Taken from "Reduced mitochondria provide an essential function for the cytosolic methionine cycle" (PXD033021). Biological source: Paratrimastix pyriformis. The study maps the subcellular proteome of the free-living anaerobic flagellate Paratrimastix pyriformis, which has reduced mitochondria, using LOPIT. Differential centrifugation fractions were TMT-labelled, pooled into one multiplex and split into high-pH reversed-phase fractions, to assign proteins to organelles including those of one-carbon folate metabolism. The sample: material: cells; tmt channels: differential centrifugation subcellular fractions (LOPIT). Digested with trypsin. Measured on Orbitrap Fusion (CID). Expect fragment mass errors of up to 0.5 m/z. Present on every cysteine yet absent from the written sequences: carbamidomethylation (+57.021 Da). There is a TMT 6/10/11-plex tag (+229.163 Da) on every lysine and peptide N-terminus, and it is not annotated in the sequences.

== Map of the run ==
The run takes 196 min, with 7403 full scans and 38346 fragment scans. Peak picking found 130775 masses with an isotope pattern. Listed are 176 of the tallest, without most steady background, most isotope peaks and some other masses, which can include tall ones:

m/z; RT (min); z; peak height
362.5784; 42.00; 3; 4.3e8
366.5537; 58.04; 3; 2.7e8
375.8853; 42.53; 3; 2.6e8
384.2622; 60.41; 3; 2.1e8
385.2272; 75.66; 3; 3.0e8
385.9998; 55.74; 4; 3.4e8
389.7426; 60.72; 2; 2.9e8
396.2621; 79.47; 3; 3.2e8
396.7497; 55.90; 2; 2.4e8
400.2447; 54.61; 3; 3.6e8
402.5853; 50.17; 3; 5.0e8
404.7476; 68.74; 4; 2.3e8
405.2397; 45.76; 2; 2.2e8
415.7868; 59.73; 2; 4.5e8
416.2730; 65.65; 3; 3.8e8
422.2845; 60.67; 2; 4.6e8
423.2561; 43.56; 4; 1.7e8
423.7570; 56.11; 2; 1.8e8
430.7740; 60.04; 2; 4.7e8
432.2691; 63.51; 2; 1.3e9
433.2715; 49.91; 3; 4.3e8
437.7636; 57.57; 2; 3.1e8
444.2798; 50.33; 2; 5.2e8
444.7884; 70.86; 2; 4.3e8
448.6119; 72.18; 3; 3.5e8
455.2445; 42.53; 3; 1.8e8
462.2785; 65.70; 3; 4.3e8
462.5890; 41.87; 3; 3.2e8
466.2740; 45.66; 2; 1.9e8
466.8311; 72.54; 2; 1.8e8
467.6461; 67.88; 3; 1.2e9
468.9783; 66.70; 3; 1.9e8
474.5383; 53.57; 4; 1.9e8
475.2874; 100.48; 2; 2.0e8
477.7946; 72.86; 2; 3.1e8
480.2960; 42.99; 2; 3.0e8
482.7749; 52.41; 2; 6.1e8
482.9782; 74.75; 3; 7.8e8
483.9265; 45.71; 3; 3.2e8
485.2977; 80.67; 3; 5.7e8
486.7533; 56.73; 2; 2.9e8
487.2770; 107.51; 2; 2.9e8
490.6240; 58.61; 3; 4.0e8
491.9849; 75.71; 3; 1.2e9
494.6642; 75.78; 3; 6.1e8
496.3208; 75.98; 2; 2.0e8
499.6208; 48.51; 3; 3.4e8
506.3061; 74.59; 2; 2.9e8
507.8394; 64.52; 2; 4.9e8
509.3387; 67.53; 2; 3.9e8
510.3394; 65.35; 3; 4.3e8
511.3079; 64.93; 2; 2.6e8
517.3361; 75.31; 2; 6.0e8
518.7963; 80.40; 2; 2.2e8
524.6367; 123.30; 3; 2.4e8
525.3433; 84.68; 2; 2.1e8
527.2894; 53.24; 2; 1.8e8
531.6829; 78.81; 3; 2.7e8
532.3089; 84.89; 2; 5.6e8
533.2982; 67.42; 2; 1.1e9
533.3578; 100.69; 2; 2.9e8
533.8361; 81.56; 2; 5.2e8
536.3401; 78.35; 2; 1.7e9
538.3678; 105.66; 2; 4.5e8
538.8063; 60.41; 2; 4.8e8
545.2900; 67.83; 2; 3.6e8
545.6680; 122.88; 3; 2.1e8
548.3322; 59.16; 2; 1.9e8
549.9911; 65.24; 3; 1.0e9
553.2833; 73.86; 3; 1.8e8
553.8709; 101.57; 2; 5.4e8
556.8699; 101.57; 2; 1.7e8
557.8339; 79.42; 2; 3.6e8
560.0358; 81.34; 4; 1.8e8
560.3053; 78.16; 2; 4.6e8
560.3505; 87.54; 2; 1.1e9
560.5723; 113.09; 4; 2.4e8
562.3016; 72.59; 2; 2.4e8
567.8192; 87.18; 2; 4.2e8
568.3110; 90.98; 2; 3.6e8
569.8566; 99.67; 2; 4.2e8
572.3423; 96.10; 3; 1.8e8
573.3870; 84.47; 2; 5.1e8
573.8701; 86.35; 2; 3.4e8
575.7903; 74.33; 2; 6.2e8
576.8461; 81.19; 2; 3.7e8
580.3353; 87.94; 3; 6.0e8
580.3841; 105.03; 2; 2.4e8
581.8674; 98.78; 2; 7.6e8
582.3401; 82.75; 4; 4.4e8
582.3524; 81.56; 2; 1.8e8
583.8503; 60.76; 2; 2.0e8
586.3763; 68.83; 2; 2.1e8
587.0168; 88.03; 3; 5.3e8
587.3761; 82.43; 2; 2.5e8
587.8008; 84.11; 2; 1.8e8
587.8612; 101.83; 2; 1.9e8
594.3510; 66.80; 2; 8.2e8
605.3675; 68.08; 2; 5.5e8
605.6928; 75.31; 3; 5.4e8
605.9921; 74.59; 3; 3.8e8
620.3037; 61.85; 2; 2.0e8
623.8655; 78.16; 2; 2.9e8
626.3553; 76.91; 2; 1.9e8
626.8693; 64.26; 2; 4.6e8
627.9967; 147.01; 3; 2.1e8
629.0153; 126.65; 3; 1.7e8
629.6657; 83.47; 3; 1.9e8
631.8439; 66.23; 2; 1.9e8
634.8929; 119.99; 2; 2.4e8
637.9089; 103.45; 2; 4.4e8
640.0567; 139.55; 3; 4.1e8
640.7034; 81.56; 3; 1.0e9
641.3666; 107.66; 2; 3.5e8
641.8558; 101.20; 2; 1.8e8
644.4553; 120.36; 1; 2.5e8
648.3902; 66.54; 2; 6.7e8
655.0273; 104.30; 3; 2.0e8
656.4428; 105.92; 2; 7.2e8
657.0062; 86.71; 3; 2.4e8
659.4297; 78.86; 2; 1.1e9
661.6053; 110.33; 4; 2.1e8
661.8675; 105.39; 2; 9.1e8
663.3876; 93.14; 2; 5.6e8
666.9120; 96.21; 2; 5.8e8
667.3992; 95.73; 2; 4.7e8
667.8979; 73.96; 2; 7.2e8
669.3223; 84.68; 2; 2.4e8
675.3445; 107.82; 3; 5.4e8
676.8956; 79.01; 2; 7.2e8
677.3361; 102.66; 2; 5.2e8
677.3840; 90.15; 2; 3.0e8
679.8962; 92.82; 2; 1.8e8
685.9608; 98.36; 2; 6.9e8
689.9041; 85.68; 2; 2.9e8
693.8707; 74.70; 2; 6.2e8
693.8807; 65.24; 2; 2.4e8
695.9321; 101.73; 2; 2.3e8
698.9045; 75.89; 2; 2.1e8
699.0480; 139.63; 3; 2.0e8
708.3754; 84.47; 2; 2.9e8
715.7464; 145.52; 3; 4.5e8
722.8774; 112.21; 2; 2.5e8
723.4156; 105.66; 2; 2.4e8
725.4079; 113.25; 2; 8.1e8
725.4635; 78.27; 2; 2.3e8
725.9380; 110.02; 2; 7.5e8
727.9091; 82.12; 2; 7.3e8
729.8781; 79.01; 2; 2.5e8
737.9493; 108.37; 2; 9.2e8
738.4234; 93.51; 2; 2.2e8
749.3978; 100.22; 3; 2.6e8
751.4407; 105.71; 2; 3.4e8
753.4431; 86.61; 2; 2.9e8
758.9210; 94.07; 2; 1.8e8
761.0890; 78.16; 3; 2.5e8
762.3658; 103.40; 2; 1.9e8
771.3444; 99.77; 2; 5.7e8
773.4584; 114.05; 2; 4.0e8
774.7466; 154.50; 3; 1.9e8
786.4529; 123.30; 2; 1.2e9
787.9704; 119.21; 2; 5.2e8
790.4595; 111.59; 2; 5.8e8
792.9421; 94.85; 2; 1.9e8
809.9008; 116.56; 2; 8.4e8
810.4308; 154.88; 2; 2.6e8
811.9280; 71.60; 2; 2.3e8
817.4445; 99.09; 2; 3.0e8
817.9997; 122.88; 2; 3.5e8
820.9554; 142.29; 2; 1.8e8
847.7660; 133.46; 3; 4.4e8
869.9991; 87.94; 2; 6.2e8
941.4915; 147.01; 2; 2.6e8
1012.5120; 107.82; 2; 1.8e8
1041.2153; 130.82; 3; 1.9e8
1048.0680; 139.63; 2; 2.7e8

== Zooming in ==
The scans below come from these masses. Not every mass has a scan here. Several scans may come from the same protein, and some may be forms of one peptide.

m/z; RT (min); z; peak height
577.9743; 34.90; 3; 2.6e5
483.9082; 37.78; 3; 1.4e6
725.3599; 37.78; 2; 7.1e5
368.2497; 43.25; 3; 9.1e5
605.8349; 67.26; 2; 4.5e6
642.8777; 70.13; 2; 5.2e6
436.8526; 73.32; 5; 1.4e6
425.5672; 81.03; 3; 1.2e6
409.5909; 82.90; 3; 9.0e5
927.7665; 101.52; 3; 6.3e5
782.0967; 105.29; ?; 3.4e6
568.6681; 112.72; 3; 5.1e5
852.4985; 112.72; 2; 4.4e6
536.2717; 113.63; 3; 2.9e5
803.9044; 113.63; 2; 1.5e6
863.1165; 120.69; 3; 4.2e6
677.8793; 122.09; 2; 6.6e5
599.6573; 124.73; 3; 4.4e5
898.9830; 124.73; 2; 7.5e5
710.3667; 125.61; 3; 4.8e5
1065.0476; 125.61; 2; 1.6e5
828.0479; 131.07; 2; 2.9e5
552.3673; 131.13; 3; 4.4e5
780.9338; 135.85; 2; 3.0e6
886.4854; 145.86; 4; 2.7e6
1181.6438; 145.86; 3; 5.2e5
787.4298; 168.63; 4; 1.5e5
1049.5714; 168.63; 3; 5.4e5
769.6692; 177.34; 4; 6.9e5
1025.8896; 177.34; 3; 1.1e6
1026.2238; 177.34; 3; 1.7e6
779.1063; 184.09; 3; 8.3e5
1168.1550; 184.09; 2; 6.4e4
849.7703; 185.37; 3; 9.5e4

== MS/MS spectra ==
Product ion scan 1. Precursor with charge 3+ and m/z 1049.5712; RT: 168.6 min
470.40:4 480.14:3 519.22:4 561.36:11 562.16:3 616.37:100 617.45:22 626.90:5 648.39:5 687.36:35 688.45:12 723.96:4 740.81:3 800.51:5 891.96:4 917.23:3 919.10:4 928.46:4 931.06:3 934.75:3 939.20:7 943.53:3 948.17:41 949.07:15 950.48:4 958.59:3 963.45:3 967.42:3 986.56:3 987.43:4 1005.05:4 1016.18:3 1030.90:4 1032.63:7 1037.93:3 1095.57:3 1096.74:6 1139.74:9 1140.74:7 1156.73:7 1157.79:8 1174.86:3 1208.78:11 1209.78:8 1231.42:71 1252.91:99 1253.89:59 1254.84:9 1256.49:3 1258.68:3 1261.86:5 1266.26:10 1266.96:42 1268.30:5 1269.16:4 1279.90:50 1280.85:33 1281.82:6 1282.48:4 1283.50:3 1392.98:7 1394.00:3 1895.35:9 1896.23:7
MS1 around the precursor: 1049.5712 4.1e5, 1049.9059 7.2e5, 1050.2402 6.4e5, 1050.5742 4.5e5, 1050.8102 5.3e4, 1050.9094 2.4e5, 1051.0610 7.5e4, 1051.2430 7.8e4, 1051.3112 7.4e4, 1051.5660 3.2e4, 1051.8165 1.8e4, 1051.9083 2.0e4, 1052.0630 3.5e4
First choice: SFLAQLSYLPPTTQTIVEQLAPSEQR
Chance of being right: 90%
Could also be: none
Protein: HECT E3 ubiquitin ligase (PAPYR_1323, A0ABQ8UTH5)
Fragment annotation: 519.22 [y4], 616.37 [y5], 617.45 [y5 iso1], 648.39 [b4], 687.36 [y6], 688.45 [y6 iso1], 928.46 [y8], 948.17 [y17 2+], 958.59 [b7-H2O], 1139.74 [b8], 1140.74 [b8 iso1], 1156.73 [y10], 1252.91 [b9], 1253.89 [b9 iso1], 1266.26 [b21 2+], 1895.35 [y17], 1896.23 [y17 iso1]

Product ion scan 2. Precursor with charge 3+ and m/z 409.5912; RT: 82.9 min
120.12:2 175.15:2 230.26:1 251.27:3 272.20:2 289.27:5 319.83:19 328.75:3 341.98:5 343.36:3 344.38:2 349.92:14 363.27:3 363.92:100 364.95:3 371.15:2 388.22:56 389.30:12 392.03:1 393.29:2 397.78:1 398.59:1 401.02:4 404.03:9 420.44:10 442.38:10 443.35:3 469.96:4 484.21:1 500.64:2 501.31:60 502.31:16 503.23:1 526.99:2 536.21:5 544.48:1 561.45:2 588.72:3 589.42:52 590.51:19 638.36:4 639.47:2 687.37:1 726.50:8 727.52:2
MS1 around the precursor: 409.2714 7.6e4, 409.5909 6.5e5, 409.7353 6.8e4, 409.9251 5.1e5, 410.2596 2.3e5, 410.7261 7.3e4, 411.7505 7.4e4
First choice: IVFHIVNR
Chance of being right: 99%
Could also be: none
Protein: HECT E3 ubiquitin ligase (PAPYR_1323, A0ABQ8UTH5)
Fragment annotation: 120.12 [immonium F], 175.15 [y1], 251.27 [y4 2+], 272.20 [y2-NH3], 289.27 [y2], 319.83 [y5 2+], 343.36 [b1], 363.92 [b4 2+], 388.22 [y3], 389.30 [y3 iso1], 393.29 [y6 2+], 420.44 [b5 2+], 442.38 [b2], 443.35 [b2 iso1], 469.96 [b6 2+], 501.31 [y4], 502.31 [y4 iso1], 526.99 [b7 2+], 589.42 [b3], 590.51 [b3 iso1], 638.36 [y5], 639.47 [y5 iso1], 726.50 [b4], 727.52 [b4 iso1]

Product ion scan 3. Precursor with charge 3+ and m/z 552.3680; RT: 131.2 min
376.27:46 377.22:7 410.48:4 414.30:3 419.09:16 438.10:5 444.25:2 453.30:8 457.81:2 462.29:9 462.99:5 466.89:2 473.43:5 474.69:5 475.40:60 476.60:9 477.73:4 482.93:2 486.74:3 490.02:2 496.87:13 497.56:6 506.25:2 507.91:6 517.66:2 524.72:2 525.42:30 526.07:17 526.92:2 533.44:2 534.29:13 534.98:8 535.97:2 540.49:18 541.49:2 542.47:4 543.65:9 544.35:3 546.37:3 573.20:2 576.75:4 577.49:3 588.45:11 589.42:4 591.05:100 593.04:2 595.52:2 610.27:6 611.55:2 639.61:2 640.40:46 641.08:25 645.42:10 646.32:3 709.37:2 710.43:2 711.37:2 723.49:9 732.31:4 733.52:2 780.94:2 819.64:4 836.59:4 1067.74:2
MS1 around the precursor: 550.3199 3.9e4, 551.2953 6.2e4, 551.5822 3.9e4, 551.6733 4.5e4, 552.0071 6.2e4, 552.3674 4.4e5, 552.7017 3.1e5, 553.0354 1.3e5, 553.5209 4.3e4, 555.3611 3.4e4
First choice: ALPVIISSGIVK
Chance of being right: 99%
Could also be: none
Protein: HECT E3 ubiquitin ligase (PAPYR_1323, A0ABQ8UTH5)
Fragment annotation: 376.27 [y1], 377.22 [y1 iso1], 414.30 [b2], 419.09 [b6 2+], 462.29 [b7 2+], 466.89 [y7 2+], 475.40 [y2], 496.87 [b8-H2O 2+], 525.42 [b9-H2O 2+], 534.29 [b9 2+], 588.45 [y3], 589.42 [y3 iso1], 591.05 [b10 2+], 640.40 [b11 2+], 645.42 [y4], 646.32 [y4 iso1], 723.49 [b5], 819.64 [y6], 836.59 [b6], 1067.74 [b9]

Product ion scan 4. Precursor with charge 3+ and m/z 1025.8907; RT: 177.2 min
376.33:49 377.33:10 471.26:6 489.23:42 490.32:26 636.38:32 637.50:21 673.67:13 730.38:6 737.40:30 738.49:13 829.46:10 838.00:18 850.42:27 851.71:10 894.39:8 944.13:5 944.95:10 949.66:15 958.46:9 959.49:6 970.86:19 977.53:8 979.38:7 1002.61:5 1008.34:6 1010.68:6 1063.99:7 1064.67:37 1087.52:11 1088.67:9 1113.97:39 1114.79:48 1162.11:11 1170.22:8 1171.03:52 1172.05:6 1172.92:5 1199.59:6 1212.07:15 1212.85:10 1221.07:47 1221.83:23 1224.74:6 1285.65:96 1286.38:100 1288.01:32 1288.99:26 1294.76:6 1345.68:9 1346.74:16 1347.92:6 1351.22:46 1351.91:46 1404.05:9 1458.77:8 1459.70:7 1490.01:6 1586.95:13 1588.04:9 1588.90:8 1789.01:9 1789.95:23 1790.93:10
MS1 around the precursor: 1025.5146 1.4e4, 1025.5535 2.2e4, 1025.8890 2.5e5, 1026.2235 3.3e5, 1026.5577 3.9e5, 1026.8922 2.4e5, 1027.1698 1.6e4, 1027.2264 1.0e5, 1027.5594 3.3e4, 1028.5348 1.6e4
First choice: LGAGTEAEEEELQSDPAVAVLTFLK
Chance of being right: 99%
Could also be: none
Protein: HECT E3 ubiquitin ligase (PAPYR_1323, A0ABQ8UTH5)
Fragment annotation: 376.33 [y1], 377.33 [y1 iso1], 489.23 [y2], 636.38 [y3], 737.40 [y4], 738.49 [y4 iso1], 829.46 [b7], 850.42 [y5], 949.66 [y6], 958.46 [b8], 959.49 [b8 iso1], 979.38 [b17 2+], 1002.61 [y7-H2O], 1063.99 [b19 2+], 1087.52 [b9], 1088.67 [b9 iso1], 1113.97 [b20 2+], 1170.22 [b21 2+], 1212.07 [b22-H2O 2+ or b22-NH3 2+], 1221.07 [b22 2+], 1288.01 [y10], 1288.99 [y10 iso1], 1345.68 [b11], 1458.77 [b12], 1459.70 [b12 iso1], 1490.01 [y12], 1586.95 [b13], 1588.04 [b13 iso1], 1789.01 [b15]

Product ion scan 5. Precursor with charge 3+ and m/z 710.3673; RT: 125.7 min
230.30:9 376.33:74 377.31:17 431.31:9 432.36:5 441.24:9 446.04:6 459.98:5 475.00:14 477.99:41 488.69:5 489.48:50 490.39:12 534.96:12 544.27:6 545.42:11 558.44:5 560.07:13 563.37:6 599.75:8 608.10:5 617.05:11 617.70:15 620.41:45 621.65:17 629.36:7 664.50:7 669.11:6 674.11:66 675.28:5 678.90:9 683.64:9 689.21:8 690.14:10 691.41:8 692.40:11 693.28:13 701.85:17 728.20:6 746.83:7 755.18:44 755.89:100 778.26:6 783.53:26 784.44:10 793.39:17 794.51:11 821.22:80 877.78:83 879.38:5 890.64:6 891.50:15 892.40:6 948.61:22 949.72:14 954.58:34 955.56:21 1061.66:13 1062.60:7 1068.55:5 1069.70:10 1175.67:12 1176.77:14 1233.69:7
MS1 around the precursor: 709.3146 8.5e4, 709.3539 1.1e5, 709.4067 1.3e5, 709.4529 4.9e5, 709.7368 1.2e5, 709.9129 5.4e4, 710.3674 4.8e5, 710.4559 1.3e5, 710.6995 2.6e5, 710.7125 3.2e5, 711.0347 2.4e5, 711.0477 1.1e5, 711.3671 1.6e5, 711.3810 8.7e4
First choice: CVCGSPEVDLYMLK
Chance of being right: 99%
Could also be: none
Protein: HECT E3 ubiquitin ligase (PAPYR_1323, A0ABQ8UTH5)
Fragment annotation: 376.33 [y1], 377.31 [y1 iso1], 489.48 [y2], 490.39 [y2 iso1], 560.07 [b8 2+], 617.70 [b9 2+], 620.41 [y3], 669.11 [y9 2+], 674.11 [b10 2+], 755.18 [b11 2+], 783.53 [y4], 784.44 [y4 iso1], 793.39 [b5], 794.51 [b5 iso1], 821.22 [y12 2+ or b12 2+], 877.78 [b13 2+], 890.64 [b6], 1233.69 [b9]

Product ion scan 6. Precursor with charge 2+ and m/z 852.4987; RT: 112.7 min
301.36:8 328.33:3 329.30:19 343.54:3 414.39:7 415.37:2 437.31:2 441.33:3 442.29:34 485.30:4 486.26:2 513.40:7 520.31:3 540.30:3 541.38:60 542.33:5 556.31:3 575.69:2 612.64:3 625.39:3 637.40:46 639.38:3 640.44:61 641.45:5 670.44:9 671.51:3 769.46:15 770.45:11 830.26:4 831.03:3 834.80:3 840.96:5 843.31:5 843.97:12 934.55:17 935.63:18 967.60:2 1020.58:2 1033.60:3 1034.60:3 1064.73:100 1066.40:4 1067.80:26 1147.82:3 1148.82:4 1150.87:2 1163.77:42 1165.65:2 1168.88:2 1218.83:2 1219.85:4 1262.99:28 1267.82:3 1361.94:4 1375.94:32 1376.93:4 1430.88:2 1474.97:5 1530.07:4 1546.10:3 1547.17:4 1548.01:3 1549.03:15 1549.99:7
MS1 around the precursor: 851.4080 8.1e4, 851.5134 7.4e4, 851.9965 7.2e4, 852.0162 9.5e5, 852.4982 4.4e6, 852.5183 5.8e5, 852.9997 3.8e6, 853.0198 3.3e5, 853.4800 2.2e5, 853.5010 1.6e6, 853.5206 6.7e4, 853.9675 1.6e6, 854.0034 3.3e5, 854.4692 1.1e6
First choice: VLVVPNTDTVYVR
Chance of being right: 99%
Could also be: none
Protein: HECT E3 ubiquitin ligase (PAPYR_1323, A0ABQ8UTH5)
Fragment annotation: 301.36 [a1], 329.30 [b1], 414.39 [a2], 437.31 [y3], 442.29 [b2], 513.40 [a3], 541.38 [b3], 542.33 [b3 iso1], 612.64 [a4], 637.40 [y5], 640.44 [b4], 641.45 [b4 iso1], 934.55 [b7-H2O], 935.63 [b7-NH3], 967.60 [y8], 1064.73 [y9], 1067.80 [b8], 1150.87 [b9-H2O], 1163.77 [y10], 1168.88 [b9], 1262.99 [y11], 1267.82 [b10], 1375.94 [y12], 1376.93 [y12 iso1], 1430.88 [b11], 1530.07 [b12]

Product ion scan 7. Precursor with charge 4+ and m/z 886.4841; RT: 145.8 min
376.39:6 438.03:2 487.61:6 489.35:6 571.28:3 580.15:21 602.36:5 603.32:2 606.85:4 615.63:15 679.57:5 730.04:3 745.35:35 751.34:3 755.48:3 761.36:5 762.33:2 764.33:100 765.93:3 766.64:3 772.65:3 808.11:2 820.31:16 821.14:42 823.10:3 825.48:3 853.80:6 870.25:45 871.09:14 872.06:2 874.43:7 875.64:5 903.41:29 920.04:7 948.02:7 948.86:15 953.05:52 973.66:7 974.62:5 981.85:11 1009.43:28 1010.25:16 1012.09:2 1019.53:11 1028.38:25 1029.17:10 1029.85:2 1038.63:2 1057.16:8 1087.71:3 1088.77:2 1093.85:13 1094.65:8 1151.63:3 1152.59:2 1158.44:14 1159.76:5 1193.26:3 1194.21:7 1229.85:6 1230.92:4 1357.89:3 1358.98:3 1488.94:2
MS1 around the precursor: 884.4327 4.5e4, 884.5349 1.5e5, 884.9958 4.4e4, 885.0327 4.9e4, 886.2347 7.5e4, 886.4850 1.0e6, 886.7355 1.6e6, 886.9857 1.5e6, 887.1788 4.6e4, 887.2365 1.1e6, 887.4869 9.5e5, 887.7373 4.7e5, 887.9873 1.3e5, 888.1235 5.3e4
First choice: LTTSEIVNAAQMCGVVIPRPEADQMLLK
Chance of being right: 99%
Could also be: none
Protein: HECT E3 ubiquitin ligase (PAPYR_1323, A0ABQ8UTH5)
Fragment annotation: 376.39 [y1], 489.35 [y2], 580.15 [b9 2+ or y8-H2O 2+], 602.36 [y3], 603.32 [y3 iso1], 615.63 [b10 2+], 745.35 [b12 2+], 761.36 [b5], 762.33 [b5 iso1], 764.33 [y11 2+], 820.31 [y12 2+], 870.25 [y13 2+], 874.43 [b6], 903.41 [b15 2+], 948.02 [y15 2+], 973.66 [b7], 974.62 [b7 iso1], 1009.43 [b17 2+], 1019.53 [y16-NH3 2+ or y16-H2O 2+], 1028.38 [y16 2+], 1087.71 [b8], 1088.77 [b8 iso1], 1093.85 [y17 2+], 1193.26 [y19 2+], 1229.85 [b10], 1230.92 [b10 iso1], 1357.89 [b11], 1358.98 [b11 iso1], 1488.94 [b12]

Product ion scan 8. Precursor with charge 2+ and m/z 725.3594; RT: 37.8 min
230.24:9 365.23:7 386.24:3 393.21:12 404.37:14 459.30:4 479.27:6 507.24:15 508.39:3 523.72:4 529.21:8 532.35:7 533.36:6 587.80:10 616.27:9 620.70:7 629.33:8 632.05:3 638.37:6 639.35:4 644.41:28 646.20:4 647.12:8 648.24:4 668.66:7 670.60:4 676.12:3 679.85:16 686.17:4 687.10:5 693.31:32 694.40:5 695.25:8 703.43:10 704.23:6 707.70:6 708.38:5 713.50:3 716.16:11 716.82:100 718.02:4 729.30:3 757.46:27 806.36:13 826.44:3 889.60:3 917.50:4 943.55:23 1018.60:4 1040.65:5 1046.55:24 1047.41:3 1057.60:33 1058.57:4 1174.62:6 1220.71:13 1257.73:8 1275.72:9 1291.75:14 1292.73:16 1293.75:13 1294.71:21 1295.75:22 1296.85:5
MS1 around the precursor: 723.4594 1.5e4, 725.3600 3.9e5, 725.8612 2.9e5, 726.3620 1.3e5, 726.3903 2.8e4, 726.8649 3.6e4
First choice: YNHICEQTR
Chance of being right: 99%
Could also be: none
Protein: E3 ubiquitin-protein ligase CHFR (PAPYR_4937, A0ABQ8UN56)
Fragment annotation: 365.23 [a1], 386.24 [y3-H2O], 393.21 [b1], 404.37 [y3], 479.27 [a2], 507.24 [b2], 508.39 [b2 iso1], 587.80 [b7 2+], 616.27 [a3], 644.41 [b3], 693.31 [y5], 694.40 [y5 iso1], 716.82 [precursor-H2O 2+], 757.46 [b4], 806.36 [y6], 889.60 [a5], 917.50 [b5], 943.55 [y7], 1018.60 [a6], 1040.65 [y8-NH3], 1046.55 [b6], 1047.41 [b6 iso1], 1057.60 [y8], 1058.57 [y8 iso1], 1174.62 [b7], 1257.73 [b8-H2O], 1275.72 [b8]

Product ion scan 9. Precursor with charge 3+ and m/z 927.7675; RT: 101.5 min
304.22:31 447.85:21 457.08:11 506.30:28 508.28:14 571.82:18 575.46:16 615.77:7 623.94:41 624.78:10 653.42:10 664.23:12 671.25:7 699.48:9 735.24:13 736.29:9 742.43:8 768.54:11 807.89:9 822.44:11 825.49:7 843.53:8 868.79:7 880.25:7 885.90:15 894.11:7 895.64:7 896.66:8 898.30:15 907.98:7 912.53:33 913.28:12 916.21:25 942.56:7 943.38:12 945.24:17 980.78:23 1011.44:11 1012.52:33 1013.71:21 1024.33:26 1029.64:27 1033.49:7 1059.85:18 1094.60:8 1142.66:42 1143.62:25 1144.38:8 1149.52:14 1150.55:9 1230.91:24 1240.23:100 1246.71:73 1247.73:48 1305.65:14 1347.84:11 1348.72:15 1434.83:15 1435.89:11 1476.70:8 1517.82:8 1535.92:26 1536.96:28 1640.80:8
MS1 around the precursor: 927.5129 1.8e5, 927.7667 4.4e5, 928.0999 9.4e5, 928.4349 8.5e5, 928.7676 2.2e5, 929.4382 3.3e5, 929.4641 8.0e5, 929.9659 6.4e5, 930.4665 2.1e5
First choice: YDYATSVLYETPHNYASGTDER
Chance of being right: 99%
Could also be: none
Protein: HECT E3 ubiquitin ligase (PAPYR_1323, A0ABQ8UTH5)
Fragment annotation: 304.22 [y2], 508.28 [b2], 575.46 [y10 2+], 623.94 [y11 2+], 653.42 [b3-H2O], 664.23 [y6], 742.43 [b4], 768.54 [b11 2+], 807.89 [b12-H2O 2+], 825.49 [b5-H2O], 843.53 [b5], 885.90 [b13 2+], 912.53 [b6-H2O], 942.56 [b14 2+], 1012.52 [y9], 1013.71 [y9 iso1], 1024.33 [b15 2+], 1029.64 [b7], 1059.85 [b16 2+], 1142.66 [b8], 1143.62 [b8 iso1], 1149.52 [y10], 1150.55 [y10 iso1], 1246.71 [y11], 1247.73 [y11 iso1], 1305.65 [b9], 1434.83 [b10], 1435.89 [b10 iso1], 1476.70 [y13], 1517.82 [b11-H2O], 1535.92 [b11], 1536.96 [b11 iso1]

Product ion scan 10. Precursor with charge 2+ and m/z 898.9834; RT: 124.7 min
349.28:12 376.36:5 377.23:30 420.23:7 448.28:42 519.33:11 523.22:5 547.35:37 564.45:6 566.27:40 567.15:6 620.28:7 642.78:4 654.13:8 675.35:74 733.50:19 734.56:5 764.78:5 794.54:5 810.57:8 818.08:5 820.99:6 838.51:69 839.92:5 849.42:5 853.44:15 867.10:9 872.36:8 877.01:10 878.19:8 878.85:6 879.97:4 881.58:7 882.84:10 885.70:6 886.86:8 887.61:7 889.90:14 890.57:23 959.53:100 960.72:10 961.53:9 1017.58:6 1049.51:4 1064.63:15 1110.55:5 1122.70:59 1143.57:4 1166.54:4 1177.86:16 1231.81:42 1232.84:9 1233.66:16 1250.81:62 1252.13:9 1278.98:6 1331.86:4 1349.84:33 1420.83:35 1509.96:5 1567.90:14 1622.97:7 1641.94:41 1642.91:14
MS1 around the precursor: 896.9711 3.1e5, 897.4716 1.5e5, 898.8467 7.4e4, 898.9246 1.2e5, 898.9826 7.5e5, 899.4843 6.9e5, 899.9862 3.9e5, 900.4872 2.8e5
First choice: FAVQYPELTACLR
Chance of being right: 99%
Could also be: none
Protein: HECT E3 ubiquitin ligase (PAPYR_1323, A0ABQ8UTH5)
Fragment annotation: 349.28 [a1], 377.23 [b1], 420.23 [a2], 448.28 [y3 or b2], 519.33 [y4 or a3], 547.35 [b3], 620.28 [y5], 675.35 [b4 or y11 2+], 733.50 [y6], 734.56 [y6 iso1], 810.57 [a5], 838.51 [b5], 889.90 [precursor-H2O 2+], 959.53 [y8], 960.72 [y8 iso1], 1064.63 [b7], 1122.70 [y9], 1177.86 [b8], 1233.66 [y10-NH3], 1250.81 [y10], 1278.98 [b9], 1349.84 [y11 or b10], 1420.83 [y12], 1509.96 [b11], 1622.97 [b12]

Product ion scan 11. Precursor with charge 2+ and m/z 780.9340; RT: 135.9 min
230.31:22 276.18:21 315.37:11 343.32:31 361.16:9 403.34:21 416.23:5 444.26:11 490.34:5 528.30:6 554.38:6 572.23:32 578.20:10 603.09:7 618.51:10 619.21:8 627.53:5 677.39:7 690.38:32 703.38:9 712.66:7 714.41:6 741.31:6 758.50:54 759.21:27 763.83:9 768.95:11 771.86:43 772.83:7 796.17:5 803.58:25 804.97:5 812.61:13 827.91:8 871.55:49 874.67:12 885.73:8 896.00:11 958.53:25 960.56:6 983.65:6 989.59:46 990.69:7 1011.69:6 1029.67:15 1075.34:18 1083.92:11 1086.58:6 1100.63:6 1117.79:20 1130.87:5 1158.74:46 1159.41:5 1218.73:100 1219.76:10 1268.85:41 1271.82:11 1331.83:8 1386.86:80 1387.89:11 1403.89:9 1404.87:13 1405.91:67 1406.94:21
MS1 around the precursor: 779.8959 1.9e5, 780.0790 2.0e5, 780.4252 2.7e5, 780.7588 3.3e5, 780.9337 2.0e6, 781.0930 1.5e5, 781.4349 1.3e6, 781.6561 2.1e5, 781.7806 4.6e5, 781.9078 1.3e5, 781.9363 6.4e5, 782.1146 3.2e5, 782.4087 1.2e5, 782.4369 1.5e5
First choice: ITQWLSAELDR
Chance of being right: 99%
Could also be: none
Protein: HECT E3 ubiquitin ligase (PAPYR_1323, A0ABQ8UTH5)
Fragment annotation: 315.37 [a1], 343.32 [b1], 403.34 [y3], 444.26 [b2], 554.38 [b3-H2O], 690.38 [y6], 758.50 [b4], 771.86 [precursor-H2O 2+], 803.58 [y7], 871.55 [b5], 958.53 [b6], 989.59 [y8], 990.69 [y8 iso1], 1011.69 [b7-H2O], 1029.67 [b7], 1100.63 [y9-NH3], 1117.79 [y9], 1158.74 [b8], 1218.73 [y10], 1219.76 [y10 iso1], 1271.82 [b9], 1386.86 [b10], 1387.89 [b10 iso1]

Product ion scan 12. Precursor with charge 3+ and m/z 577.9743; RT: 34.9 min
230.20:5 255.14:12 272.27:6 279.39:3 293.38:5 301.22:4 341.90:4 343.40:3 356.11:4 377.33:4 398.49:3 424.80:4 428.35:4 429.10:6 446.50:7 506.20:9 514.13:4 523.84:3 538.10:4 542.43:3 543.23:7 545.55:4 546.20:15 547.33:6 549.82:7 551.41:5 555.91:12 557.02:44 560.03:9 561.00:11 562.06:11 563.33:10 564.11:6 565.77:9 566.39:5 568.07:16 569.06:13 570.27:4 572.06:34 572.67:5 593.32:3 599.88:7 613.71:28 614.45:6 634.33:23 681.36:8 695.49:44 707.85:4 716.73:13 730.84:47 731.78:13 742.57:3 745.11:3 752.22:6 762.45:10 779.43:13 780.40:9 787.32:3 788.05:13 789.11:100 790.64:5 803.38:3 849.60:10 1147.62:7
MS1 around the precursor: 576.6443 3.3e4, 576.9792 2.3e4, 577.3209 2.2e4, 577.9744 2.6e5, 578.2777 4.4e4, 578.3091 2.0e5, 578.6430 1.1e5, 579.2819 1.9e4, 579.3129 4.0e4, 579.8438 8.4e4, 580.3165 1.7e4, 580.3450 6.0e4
First choice: AQRPNSSQGAYAPR
Chance of being right: 99%
Could also be: none
Protein: HECT E3 ubiquitin ligase (PAPYR_1323, A0ABQ8UTH5)
Fragment annotation: 255.14 [y2-NH3], 272.27 [y2], 293.38 [b3 2+], 301.22 [b1], 341.90 [b4 2+], 343.40 [y3], 506.20 [y4], 549.82 [b8 2+], 565.77 [y11-NH3 2+ or y11-H2O 2+], 572.06 [precursor-H2O 3+], 613.71 [b10 2+], 634.33 [y6], 695.49 [b11 2+], 716.73 [y13 2+], 730.84 [b12 2+], 762.45 [y7], 779.43 [b13 2+ or b5-NH3], 849.60 [y8], 1147.62 [y11]

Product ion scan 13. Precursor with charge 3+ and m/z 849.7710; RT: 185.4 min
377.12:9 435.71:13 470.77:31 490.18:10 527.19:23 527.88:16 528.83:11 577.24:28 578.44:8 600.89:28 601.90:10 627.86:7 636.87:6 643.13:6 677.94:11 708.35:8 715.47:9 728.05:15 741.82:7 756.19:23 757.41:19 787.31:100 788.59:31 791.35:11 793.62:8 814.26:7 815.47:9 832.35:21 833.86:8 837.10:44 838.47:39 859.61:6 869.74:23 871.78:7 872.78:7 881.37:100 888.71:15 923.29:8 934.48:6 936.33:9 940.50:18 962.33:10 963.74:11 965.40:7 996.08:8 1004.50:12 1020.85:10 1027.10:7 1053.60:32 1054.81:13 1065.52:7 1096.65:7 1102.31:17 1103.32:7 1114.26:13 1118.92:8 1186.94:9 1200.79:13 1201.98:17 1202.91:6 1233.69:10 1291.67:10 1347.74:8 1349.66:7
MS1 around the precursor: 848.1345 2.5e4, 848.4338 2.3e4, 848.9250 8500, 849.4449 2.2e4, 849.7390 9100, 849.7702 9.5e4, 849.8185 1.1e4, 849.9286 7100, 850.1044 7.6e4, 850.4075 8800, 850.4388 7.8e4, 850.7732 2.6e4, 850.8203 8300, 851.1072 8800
First choice: VDQAILALFGGDDDTPLSWER
Chance of being right: 99%
Could also be: none
Protein: EamA domain-containing protein (PAPYR_8133, A0ABQ8UB92)
Fragment annotation: 470.77 [b7 2+], 490.18 [y3], 577.24 [y4], 578.44 [y4 iso1], 636.87 [y11-H2O 2+], 643.13 [b4], 715.47 [b12 2+], 787.31 [y6], 881.37 [b15 2+], 940.50 [b7], 1053.60 [b8], 1186.94 [b20 2+], 1200.79 [b9], 1233.69 [y10], 1347.74 [y12]

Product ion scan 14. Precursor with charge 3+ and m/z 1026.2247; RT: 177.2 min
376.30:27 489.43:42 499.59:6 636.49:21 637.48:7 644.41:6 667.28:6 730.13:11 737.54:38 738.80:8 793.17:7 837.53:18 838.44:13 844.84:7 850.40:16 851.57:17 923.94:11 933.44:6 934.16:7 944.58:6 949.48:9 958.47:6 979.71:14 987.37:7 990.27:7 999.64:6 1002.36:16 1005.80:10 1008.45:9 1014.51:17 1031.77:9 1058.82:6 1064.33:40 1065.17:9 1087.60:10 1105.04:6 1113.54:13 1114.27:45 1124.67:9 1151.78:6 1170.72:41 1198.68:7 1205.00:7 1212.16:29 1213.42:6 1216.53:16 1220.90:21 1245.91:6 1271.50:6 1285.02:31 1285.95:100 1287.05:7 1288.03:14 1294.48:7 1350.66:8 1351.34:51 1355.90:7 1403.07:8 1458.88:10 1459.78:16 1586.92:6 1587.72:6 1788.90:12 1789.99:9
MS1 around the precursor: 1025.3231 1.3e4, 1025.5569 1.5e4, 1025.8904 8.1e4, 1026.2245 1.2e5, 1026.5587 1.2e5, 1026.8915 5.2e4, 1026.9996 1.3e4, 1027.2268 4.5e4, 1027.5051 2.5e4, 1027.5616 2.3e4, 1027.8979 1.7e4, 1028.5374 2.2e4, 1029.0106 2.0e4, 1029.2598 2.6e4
First choice: LGAGTEAEEEELQSDPAVAVLTFLK selected as M+1
Chance of being right: 95%
Could also be: none
Protein: HECT E3 ubiquitin ligase (PAPYR_1323, A0ABQ8UTH5)
Fragment annotation: 376.30 [y1], 489.43 [y2], 636.49 [y3], 637.48 [y3 iso1], 644.41 [y10 2+], 730.13 [b12 2+], 737.54 [y4], 837.53 [b14 2+], 958.47 [b8], 1064.33 [b19 2+], 1087.60 [b9], 1113.54 [b20 2+], 1198.68 [b10-H2O], 1216.53 [b10], 1220.90 [b22 2+], 1285.02 [b23-H2O 2+], 1288.03 [y10], 1350.66 [b24 2+], 1403.07 [y11], 1458.88 [b12], 1586.92 [b13], 1587.72 [b13 iso1], 1788.90 [b15], 1789.99 [b15 iso1]

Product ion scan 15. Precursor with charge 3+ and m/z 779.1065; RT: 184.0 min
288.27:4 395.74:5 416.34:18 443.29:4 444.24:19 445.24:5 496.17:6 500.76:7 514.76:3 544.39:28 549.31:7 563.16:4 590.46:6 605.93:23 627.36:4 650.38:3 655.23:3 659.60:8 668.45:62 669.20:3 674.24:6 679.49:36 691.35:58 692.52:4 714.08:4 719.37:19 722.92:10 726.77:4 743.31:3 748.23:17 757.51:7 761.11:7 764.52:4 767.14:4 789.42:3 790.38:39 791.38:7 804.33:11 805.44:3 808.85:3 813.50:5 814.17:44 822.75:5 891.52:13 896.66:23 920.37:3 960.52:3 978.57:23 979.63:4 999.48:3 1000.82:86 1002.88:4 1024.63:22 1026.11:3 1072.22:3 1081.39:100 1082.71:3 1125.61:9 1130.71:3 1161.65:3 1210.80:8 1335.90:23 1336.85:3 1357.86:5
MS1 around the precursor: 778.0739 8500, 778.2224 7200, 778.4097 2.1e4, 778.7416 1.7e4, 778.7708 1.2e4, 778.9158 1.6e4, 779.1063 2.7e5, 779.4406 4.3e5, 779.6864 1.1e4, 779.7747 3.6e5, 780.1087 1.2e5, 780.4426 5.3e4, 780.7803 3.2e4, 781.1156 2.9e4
First choice: AAAFEAPLPLFSSLFQQIR
Chance of being right: 99%
Could also be: none
Protein: HECT E3 ubiquitin ligase (PAPYR_1323, A0ABQ8UTH5)
Fragment annotation: 288.27 [y2], 416.34 [y3], 443.29 [b3], 444.24 [b7 2+], 544.39 [y4], 549.31 [b9 2+], 590.46 [b4], 605.93 [b10 2+], 668.45 [y11 2+], 679.49 [b11 2+], 691.35 [y5], 692.52 [y5 iso1], 719.37 [b5], 722.92 [b12 2+], 790.38 [b6], 791.38 [b6 iso1], 804.33 [y6], 805.44 [y6 iso1], 814.17 [b14-H2O 2+], 891.52 [y7], 896.66 [b15 2+], 978.57 [y8], 979.63 [y8 iso1], 1000.82 [b8], 1024.63 [b17 2+], 1081.39 [b18 2+], 1125.61 [y9], 1210.80 [b10], 1335.90 [y11], 1336.85 [y11 iso1], 1357.86 [b11]

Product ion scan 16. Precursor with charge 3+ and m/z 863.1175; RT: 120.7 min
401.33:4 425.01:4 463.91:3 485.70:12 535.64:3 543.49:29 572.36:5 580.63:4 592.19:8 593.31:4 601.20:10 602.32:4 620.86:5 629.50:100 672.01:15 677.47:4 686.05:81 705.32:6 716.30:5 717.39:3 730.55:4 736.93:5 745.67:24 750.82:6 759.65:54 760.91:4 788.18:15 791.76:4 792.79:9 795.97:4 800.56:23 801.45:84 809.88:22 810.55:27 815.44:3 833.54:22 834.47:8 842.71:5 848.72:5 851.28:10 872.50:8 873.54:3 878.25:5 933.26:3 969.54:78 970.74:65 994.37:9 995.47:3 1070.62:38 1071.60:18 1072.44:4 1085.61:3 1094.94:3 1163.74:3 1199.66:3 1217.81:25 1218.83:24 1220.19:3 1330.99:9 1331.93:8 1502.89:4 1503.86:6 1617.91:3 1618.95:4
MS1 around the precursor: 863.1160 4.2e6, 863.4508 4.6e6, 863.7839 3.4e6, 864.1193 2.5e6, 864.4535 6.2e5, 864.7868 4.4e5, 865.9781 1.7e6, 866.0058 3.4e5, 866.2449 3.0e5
First choice: AYQLQHDGDLFTPGVDAELIR
Chance of being right: 99%
Could also be: none
Protein: HECT E3 ubiquitin ligase (PAPYR_1323, A0ABQ8UTH5)
Fragment annotation: 401.33 [y3], 485.70 [b6 2+ or y9 2+], 543.49 [b7 2+], 592.19 [b3], 593.31 [b3 iso1], 601.20 [y5 or y11-NH3 2+], 629.50 [b9 2+], 686.05 [b10 2+], 705.32 [b4], 716.30 [y6], 717.39 [y6 iso1], 759.65 [b11 2+], 800.56 [y15-H2O 2+], 809.88 [b12 2+ or y15 2+], 833.54 [b5], 834.47 [b5 iso1], 872.50 [y8], 873.54 [y8 iso1], 969.54 [y9], 994.37 [b16 2+], 1070.62 [y10], 1071.60 [y10 iso1], 1085.61 [b7], 1199.66 [y11-H2O], 1217.81 [y11], 1330.99 [y12], 1331.93 [y12 iso1], 1502.89 [y14], 1617.91 [y15], 1618.95 [b12]

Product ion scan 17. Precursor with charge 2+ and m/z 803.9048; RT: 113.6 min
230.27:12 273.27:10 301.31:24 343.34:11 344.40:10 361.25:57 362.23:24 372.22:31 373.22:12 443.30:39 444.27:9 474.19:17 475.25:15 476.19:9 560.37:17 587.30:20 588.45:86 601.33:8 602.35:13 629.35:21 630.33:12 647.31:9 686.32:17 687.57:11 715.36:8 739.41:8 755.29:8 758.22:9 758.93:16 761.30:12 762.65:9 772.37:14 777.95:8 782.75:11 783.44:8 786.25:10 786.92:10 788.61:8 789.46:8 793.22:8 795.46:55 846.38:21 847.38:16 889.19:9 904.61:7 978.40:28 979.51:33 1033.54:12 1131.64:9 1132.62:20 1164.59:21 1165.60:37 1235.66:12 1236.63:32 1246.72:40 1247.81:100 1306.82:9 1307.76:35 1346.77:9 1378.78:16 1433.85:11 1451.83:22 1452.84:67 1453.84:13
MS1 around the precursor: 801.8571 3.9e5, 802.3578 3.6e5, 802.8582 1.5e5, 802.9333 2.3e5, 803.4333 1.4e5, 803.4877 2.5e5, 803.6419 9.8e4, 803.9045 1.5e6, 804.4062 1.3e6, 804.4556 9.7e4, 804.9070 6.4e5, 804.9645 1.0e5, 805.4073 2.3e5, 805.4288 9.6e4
First choice: AAAWGCWVDVSR
Chance of being right: 99%
Could also be: none
Protein: HECT E3 ubiquitin ligase (PAPYR_1323, A0ABQ8UTH5)
Fragment annotation: 273.27 [a1], 301.31 [b1], 361.25 [y3], 372.22 [b2], 443.30 [b3], 444.27 [b3 iso1], 601.33 [a4], 629.35 [b4], 630.33 [b4 iso1], 686.32 [b5], 761.30 [y6], 846.38 [b6], 978.40 [y8], 1131.64 [b8], 1164.59 [y9], 1235.66 [y10], 1246.72 [b9]

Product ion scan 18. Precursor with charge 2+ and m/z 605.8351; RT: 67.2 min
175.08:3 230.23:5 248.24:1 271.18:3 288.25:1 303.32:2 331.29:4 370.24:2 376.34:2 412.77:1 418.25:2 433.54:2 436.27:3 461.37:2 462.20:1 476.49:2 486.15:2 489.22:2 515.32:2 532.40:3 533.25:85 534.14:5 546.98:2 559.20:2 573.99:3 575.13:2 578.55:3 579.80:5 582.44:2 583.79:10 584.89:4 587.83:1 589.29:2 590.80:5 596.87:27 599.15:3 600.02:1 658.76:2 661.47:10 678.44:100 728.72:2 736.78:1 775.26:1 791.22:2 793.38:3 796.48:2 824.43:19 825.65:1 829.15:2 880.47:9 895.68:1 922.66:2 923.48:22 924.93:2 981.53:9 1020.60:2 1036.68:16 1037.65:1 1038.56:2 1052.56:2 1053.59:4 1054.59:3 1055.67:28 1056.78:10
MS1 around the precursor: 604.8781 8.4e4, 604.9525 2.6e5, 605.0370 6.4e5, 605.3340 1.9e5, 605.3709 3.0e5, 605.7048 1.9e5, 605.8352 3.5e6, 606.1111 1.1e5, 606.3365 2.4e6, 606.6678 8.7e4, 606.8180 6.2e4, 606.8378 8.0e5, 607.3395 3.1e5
First choice: TSDAGYVLR
Chance of being right: 99%
Could also be: none
Protein: HECT E3 ubiquitin ligase (PAPYR_1323, A0ABQ8UTH5)
Fragment annotation: 175.08 [y1], 271.18 [y2-NH3], 288.25 [y2], 331.29 [b1], 370.24 [y3-NH3], 532.40 [y4-H2O], 533.25 [b3], 534.14 [b3 iso1], 596.87 [precursor-H2O 2+], 661.47 [b5 or y6-NH3], 678.44 [y6], 793.38 [y7], 796.48 [a6], 824.43 [b6], 880.47 [y8], 923.48 [b7], 1036.68 [b8], 1037.65 [b8 iso1]

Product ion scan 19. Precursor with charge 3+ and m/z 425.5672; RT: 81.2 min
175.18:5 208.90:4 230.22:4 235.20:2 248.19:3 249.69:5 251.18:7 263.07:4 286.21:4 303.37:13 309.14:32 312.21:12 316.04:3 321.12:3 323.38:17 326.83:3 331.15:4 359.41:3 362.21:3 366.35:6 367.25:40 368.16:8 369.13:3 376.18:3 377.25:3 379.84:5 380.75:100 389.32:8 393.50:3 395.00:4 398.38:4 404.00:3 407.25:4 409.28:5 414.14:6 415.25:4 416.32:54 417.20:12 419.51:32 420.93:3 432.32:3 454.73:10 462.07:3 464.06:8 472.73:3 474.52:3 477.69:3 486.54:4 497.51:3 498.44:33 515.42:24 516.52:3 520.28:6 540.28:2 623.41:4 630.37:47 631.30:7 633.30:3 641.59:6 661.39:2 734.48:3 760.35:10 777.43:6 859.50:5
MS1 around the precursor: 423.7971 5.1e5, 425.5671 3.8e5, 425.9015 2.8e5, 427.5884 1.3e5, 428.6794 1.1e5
First choice: HMFDVLQR
Chance of being right: 99%
Could also be: none
Protein: HECT E3 ubiquitin ligase (PAPYR_1323, A0ABQ8UTH5)
Fragment annotation: 175.18 [y1], 286.21 [y2-NH3], 303.37 [y2], 323.38 [b3 2+], 367.25 [b1], 368.16 [b1 iso1], 380.75 [b4 2+], 389.32 [y6 2+], 416.32 [y3], 417.20 [y3 iso1], 419.51 [precursor-H2O 3+], 454.73 [y7 2+], 498.44 [b2], 515.42 [y4], 516.52 [y4 iso1], 630.37 [y5], 631.30 [y5 iso1], 760.35 [b4], 777.43 [y6], 859.50 [b5]

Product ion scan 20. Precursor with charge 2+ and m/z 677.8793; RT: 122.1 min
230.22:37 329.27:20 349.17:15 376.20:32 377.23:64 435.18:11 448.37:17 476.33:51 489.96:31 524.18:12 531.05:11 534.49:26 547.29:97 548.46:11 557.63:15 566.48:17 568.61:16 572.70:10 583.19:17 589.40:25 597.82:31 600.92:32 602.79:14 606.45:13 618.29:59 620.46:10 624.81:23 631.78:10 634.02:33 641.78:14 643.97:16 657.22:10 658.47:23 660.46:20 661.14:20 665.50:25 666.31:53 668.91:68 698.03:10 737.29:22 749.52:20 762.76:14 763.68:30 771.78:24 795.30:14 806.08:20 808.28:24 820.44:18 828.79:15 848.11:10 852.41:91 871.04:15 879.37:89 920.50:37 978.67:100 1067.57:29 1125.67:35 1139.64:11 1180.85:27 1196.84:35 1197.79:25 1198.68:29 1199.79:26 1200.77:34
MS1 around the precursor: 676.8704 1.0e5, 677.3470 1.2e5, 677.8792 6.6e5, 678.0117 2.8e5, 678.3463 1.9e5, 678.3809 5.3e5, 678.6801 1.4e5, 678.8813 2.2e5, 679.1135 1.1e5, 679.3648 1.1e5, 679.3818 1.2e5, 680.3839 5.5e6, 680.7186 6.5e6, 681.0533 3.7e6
First choice: FVAAMGNFIR
Chance of being right: 99%
Could also be: none
Protein: HECT E3 ubiquitin ligase (PAPYR_1323, A0ABQ8UTH5)
Fragment annotation: 349.17 [a1], 377.23 [b1], 435.18 [y3], 448.37 [a2], 476.33 [b2], 489.96 [y9 2+], 547.29 [b3], 548.46 [b3 iso1], 589.40 [y5-NH3], 606.45 [y5], 618.29 [b4], 668.91 [precursor-H2O 2+], 737.29 [y6], 749.52 [b5], 808.28 [y7], 879.37 [y8], 920.50 [b7], 978.67 [y9], 1067.57 [b8]

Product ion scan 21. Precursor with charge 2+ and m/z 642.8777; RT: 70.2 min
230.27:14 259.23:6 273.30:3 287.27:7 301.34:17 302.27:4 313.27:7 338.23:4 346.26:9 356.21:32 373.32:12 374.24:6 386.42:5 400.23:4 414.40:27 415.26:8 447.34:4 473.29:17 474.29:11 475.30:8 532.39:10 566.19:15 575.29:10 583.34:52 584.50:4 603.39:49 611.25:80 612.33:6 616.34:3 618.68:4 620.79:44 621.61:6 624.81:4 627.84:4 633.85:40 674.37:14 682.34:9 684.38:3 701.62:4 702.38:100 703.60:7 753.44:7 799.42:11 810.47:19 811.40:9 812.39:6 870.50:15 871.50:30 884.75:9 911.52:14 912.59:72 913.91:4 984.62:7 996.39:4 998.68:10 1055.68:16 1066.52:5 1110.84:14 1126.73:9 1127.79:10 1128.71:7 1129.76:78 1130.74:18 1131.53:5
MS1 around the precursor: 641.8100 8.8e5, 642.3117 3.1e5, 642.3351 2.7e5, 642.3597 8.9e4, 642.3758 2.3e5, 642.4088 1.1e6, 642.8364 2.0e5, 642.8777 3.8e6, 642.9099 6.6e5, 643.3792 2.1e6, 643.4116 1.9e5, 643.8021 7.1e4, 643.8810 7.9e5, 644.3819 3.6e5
First choice: GSTGAVPLPTR
Chance of being right: 99%
Could also be: none
Protein: HECT E3 ubiquitin ligase (PAPYR_1323, A0ABQ8UTH5)
Fragment annotation: 259.23 [a1], 287.27 [b1], 346.26 [a2], 356.21 [b2-H2O], 373.32 [y3], 374.24 [b2], 475.30 [b3], 532.39 [b4], 575.29 [a5], 583.34 [y5], 584.50 [y5 iso1], 603.39 [b5], 633.85 [precursor-H2O 2+], 674.37 [a6], 682.34 [y6], 684.38 [b6-H2O], 702.38 [b6], 753.44 [y7], 799.42 [b7], 810.47 [y8], 811.40 [y8 iso1], 911.52 [y9], 912.59 [b8], 998.68 [y10]

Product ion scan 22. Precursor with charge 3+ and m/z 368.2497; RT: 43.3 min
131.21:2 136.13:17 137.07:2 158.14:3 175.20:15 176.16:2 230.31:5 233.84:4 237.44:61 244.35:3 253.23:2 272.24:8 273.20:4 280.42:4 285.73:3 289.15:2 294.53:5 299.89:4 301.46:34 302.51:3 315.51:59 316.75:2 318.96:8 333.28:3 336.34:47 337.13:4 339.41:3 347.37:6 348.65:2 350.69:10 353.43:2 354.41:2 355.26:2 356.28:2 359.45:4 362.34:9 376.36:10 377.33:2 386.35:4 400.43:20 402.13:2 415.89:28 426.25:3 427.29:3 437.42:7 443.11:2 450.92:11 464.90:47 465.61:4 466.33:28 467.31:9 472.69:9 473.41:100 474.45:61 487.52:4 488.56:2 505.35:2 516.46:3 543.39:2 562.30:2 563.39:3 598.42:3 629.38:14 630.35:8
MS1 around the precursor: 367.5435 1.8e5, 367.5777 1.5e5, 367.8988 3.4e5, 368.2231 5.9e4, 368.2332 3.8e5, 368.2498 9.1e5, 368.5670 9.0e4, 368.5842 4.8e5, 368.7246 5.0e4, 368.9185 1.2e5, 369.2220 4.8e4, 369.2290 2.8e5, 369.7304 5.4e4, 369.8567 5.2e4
First choice: no confident match

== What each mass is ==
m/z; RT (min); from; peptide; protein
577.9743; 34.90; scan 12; AQRPNSSQGAYAPR; HECT E3 ubiquitin ligase (A0ABQ8UTH5)
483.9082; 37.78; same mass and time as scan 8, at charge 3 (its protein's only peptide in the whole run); YNHICEQTR; E3 ubiquitin-protein ligase CHFR (A0ABQ8UN56) (rests on one peptide)
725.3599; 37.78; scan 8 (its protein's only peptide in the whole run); YNHICEQTR; E3 ubiquitin-protein ligase CHFR (A0ABQ8UN56) (rests on one peptide)
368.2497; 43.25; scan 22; unknown; -
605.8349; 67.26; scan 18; TSDAGYVLR; HECT E3 ubiquitin ligase (A0ABQ8UTH5)
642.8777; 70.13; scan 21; GSTGAVPLPTR; HECT E3 ubiquitin ligase (A0ABQ8UTH5)
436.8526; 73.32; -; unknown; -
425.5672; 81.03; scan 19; HMFDVLQR; HECT E3 ubiquitin ligase (A0ABQ8UTH5)
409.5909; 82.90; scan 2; IVFHIVNR; HECT E3 ubiquitin ligase (A0ABQ8UTH5)
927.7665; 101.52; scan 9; YDYATSVLYETPHNYASGTDER; HECT E3 ubiquitin ligase (A0ABQ8UTH5)
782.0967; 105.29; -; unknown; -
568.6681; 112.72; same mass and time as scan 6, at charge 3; VLVVPNTDTVYVR; HECT E3 ubiquitin ligase (A0ABQ8UTH5)
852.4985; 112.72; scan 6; VLVVPNTDTVYVR; HECT E3 ubiquitin ligase (A0ABQ8UTH5)
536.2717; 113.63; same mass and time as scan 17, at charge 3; AAAWGCWVDVSR; HECT E3 ubiquitin ligase (A0ABQ8UTH5)
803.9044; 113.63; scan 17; AAAWGCWVDVSR; HECT E3 ubiquitin ligase (A0ABQ8UTH5)
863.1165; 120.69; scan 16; AYQLQHDGDLFTPGVDAELIR; HECT E3 ubiquitin ligase (A0ABQ8UTH5)
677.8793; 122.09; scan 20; FVAAMGNFIR; HECT E3 ubiquitin ligase (A0ABQ8UTH5)
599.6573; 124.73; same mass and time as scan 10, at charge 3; FAVQYPELTACLR; HECT E3 ubiquitin ligase (A0ABQ8UTH5)
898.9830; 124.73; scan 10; FAVQYPELTACLR; HECT E3 ubiquitin ligase (A0ABQ8UTH5)
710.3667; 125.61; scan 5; CVCGSPEVDLYMLK; HECT E3 ubiquitin ligase (A0ABQ8UTH5)
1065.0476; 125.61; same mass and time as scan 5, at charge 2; CVCGSPEVDLYMLK; HECT E3 ubiquitin ligase (A0ABQ8UTH5)
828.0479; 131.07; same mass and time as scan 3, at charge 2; ALPVIISSGIVK; HECT E3 ubiquitin ligase (A0ABQ8UTH5)
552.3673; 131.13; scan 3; ALPVIISSGIVK; HECT E3 ubiquitin ligase (A0ABQ8UTH5)
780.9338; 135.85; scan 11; ITQWLSAELDR; HECT E3 ubiquitin ligase (A0ABQ8UTH5)
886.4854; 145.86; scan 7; LTTSEIVNAAQMCGVVIPRPEADQMLLK; HECT E3 ubiquitin ligase (A0ABQ8UTH5)
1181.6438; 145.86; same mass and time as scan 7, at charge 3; LTTSEIVNAAQMCGVVIPRPEADQMLLK; HECT E3 ubiquitin ligase (A0ABQ8UTH5)
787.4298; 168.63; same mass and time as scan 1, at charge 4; SFLAQLSYLPPTTQTIVEQLAPSEQR; HECT E3 ubiquitin ligase (A0ABQ8UTH5)
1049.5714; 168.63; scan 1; SFLAQLSYLPPTTQTIVEQLAPSEQR; HECT E3 ubiquitin ligase (A0ABQ8UTH5)
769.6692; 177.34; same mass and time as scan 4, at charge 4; LGAGTEAEEEELQSDPAVAVLTFLK; HECT E3 ubiquitin ligase (A0ABQ8UTH5)
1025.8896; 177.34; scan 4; LGAGTEAEEEELQSDPAVAVLTFLK; HECT E3 ubiquitin ligase (A0ABQ8UTH5)
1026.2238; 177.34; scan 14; LGAGTEAEEEELQSDPAVAVLTFLK selected as M+1; HECT E3 ubiquitin ligase (A0ABQ8UTH5)
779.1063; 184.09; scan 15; AAAFEAPLPLFSSLFQQIR; HECT E3 ubiquitin ligase (A0ABQ8UTH5)
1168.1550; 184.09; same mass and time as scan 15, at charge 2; AAAFEAPLPLFSSLFQQIR; HECT E3 ubiquitin ligase (A0ABQ8UTH5)
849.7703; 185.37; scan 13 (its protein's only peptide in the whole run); VDQAILALFGGDDDTPLSWER; EamA domain-containing protein (A0ABQ8UB92) (rests on one peptide)

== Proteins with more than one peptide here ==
- Scans 1, 2, 3, 4, 5, 6, 7, 9, 10, 11, 12, 14, 15, 16, 17, 18, 19, 20 and 21: 18 peptides of HECT E3 ubiquitin ligase (PAPYR_1323, A0ABQ8UTH5). These scans cover residues 63-73, 219-237, 359-369, 896-921, 1664-1688, 1827-1835, 1912-1919, 2422-2429, 2565-2576, 3586-3597, 3777-3798, 3861-3873, 4067-4080, 4215-4235, 4312-4324, 4691-4704, 4916-4925 and 4949-4976 of its 5162 residues.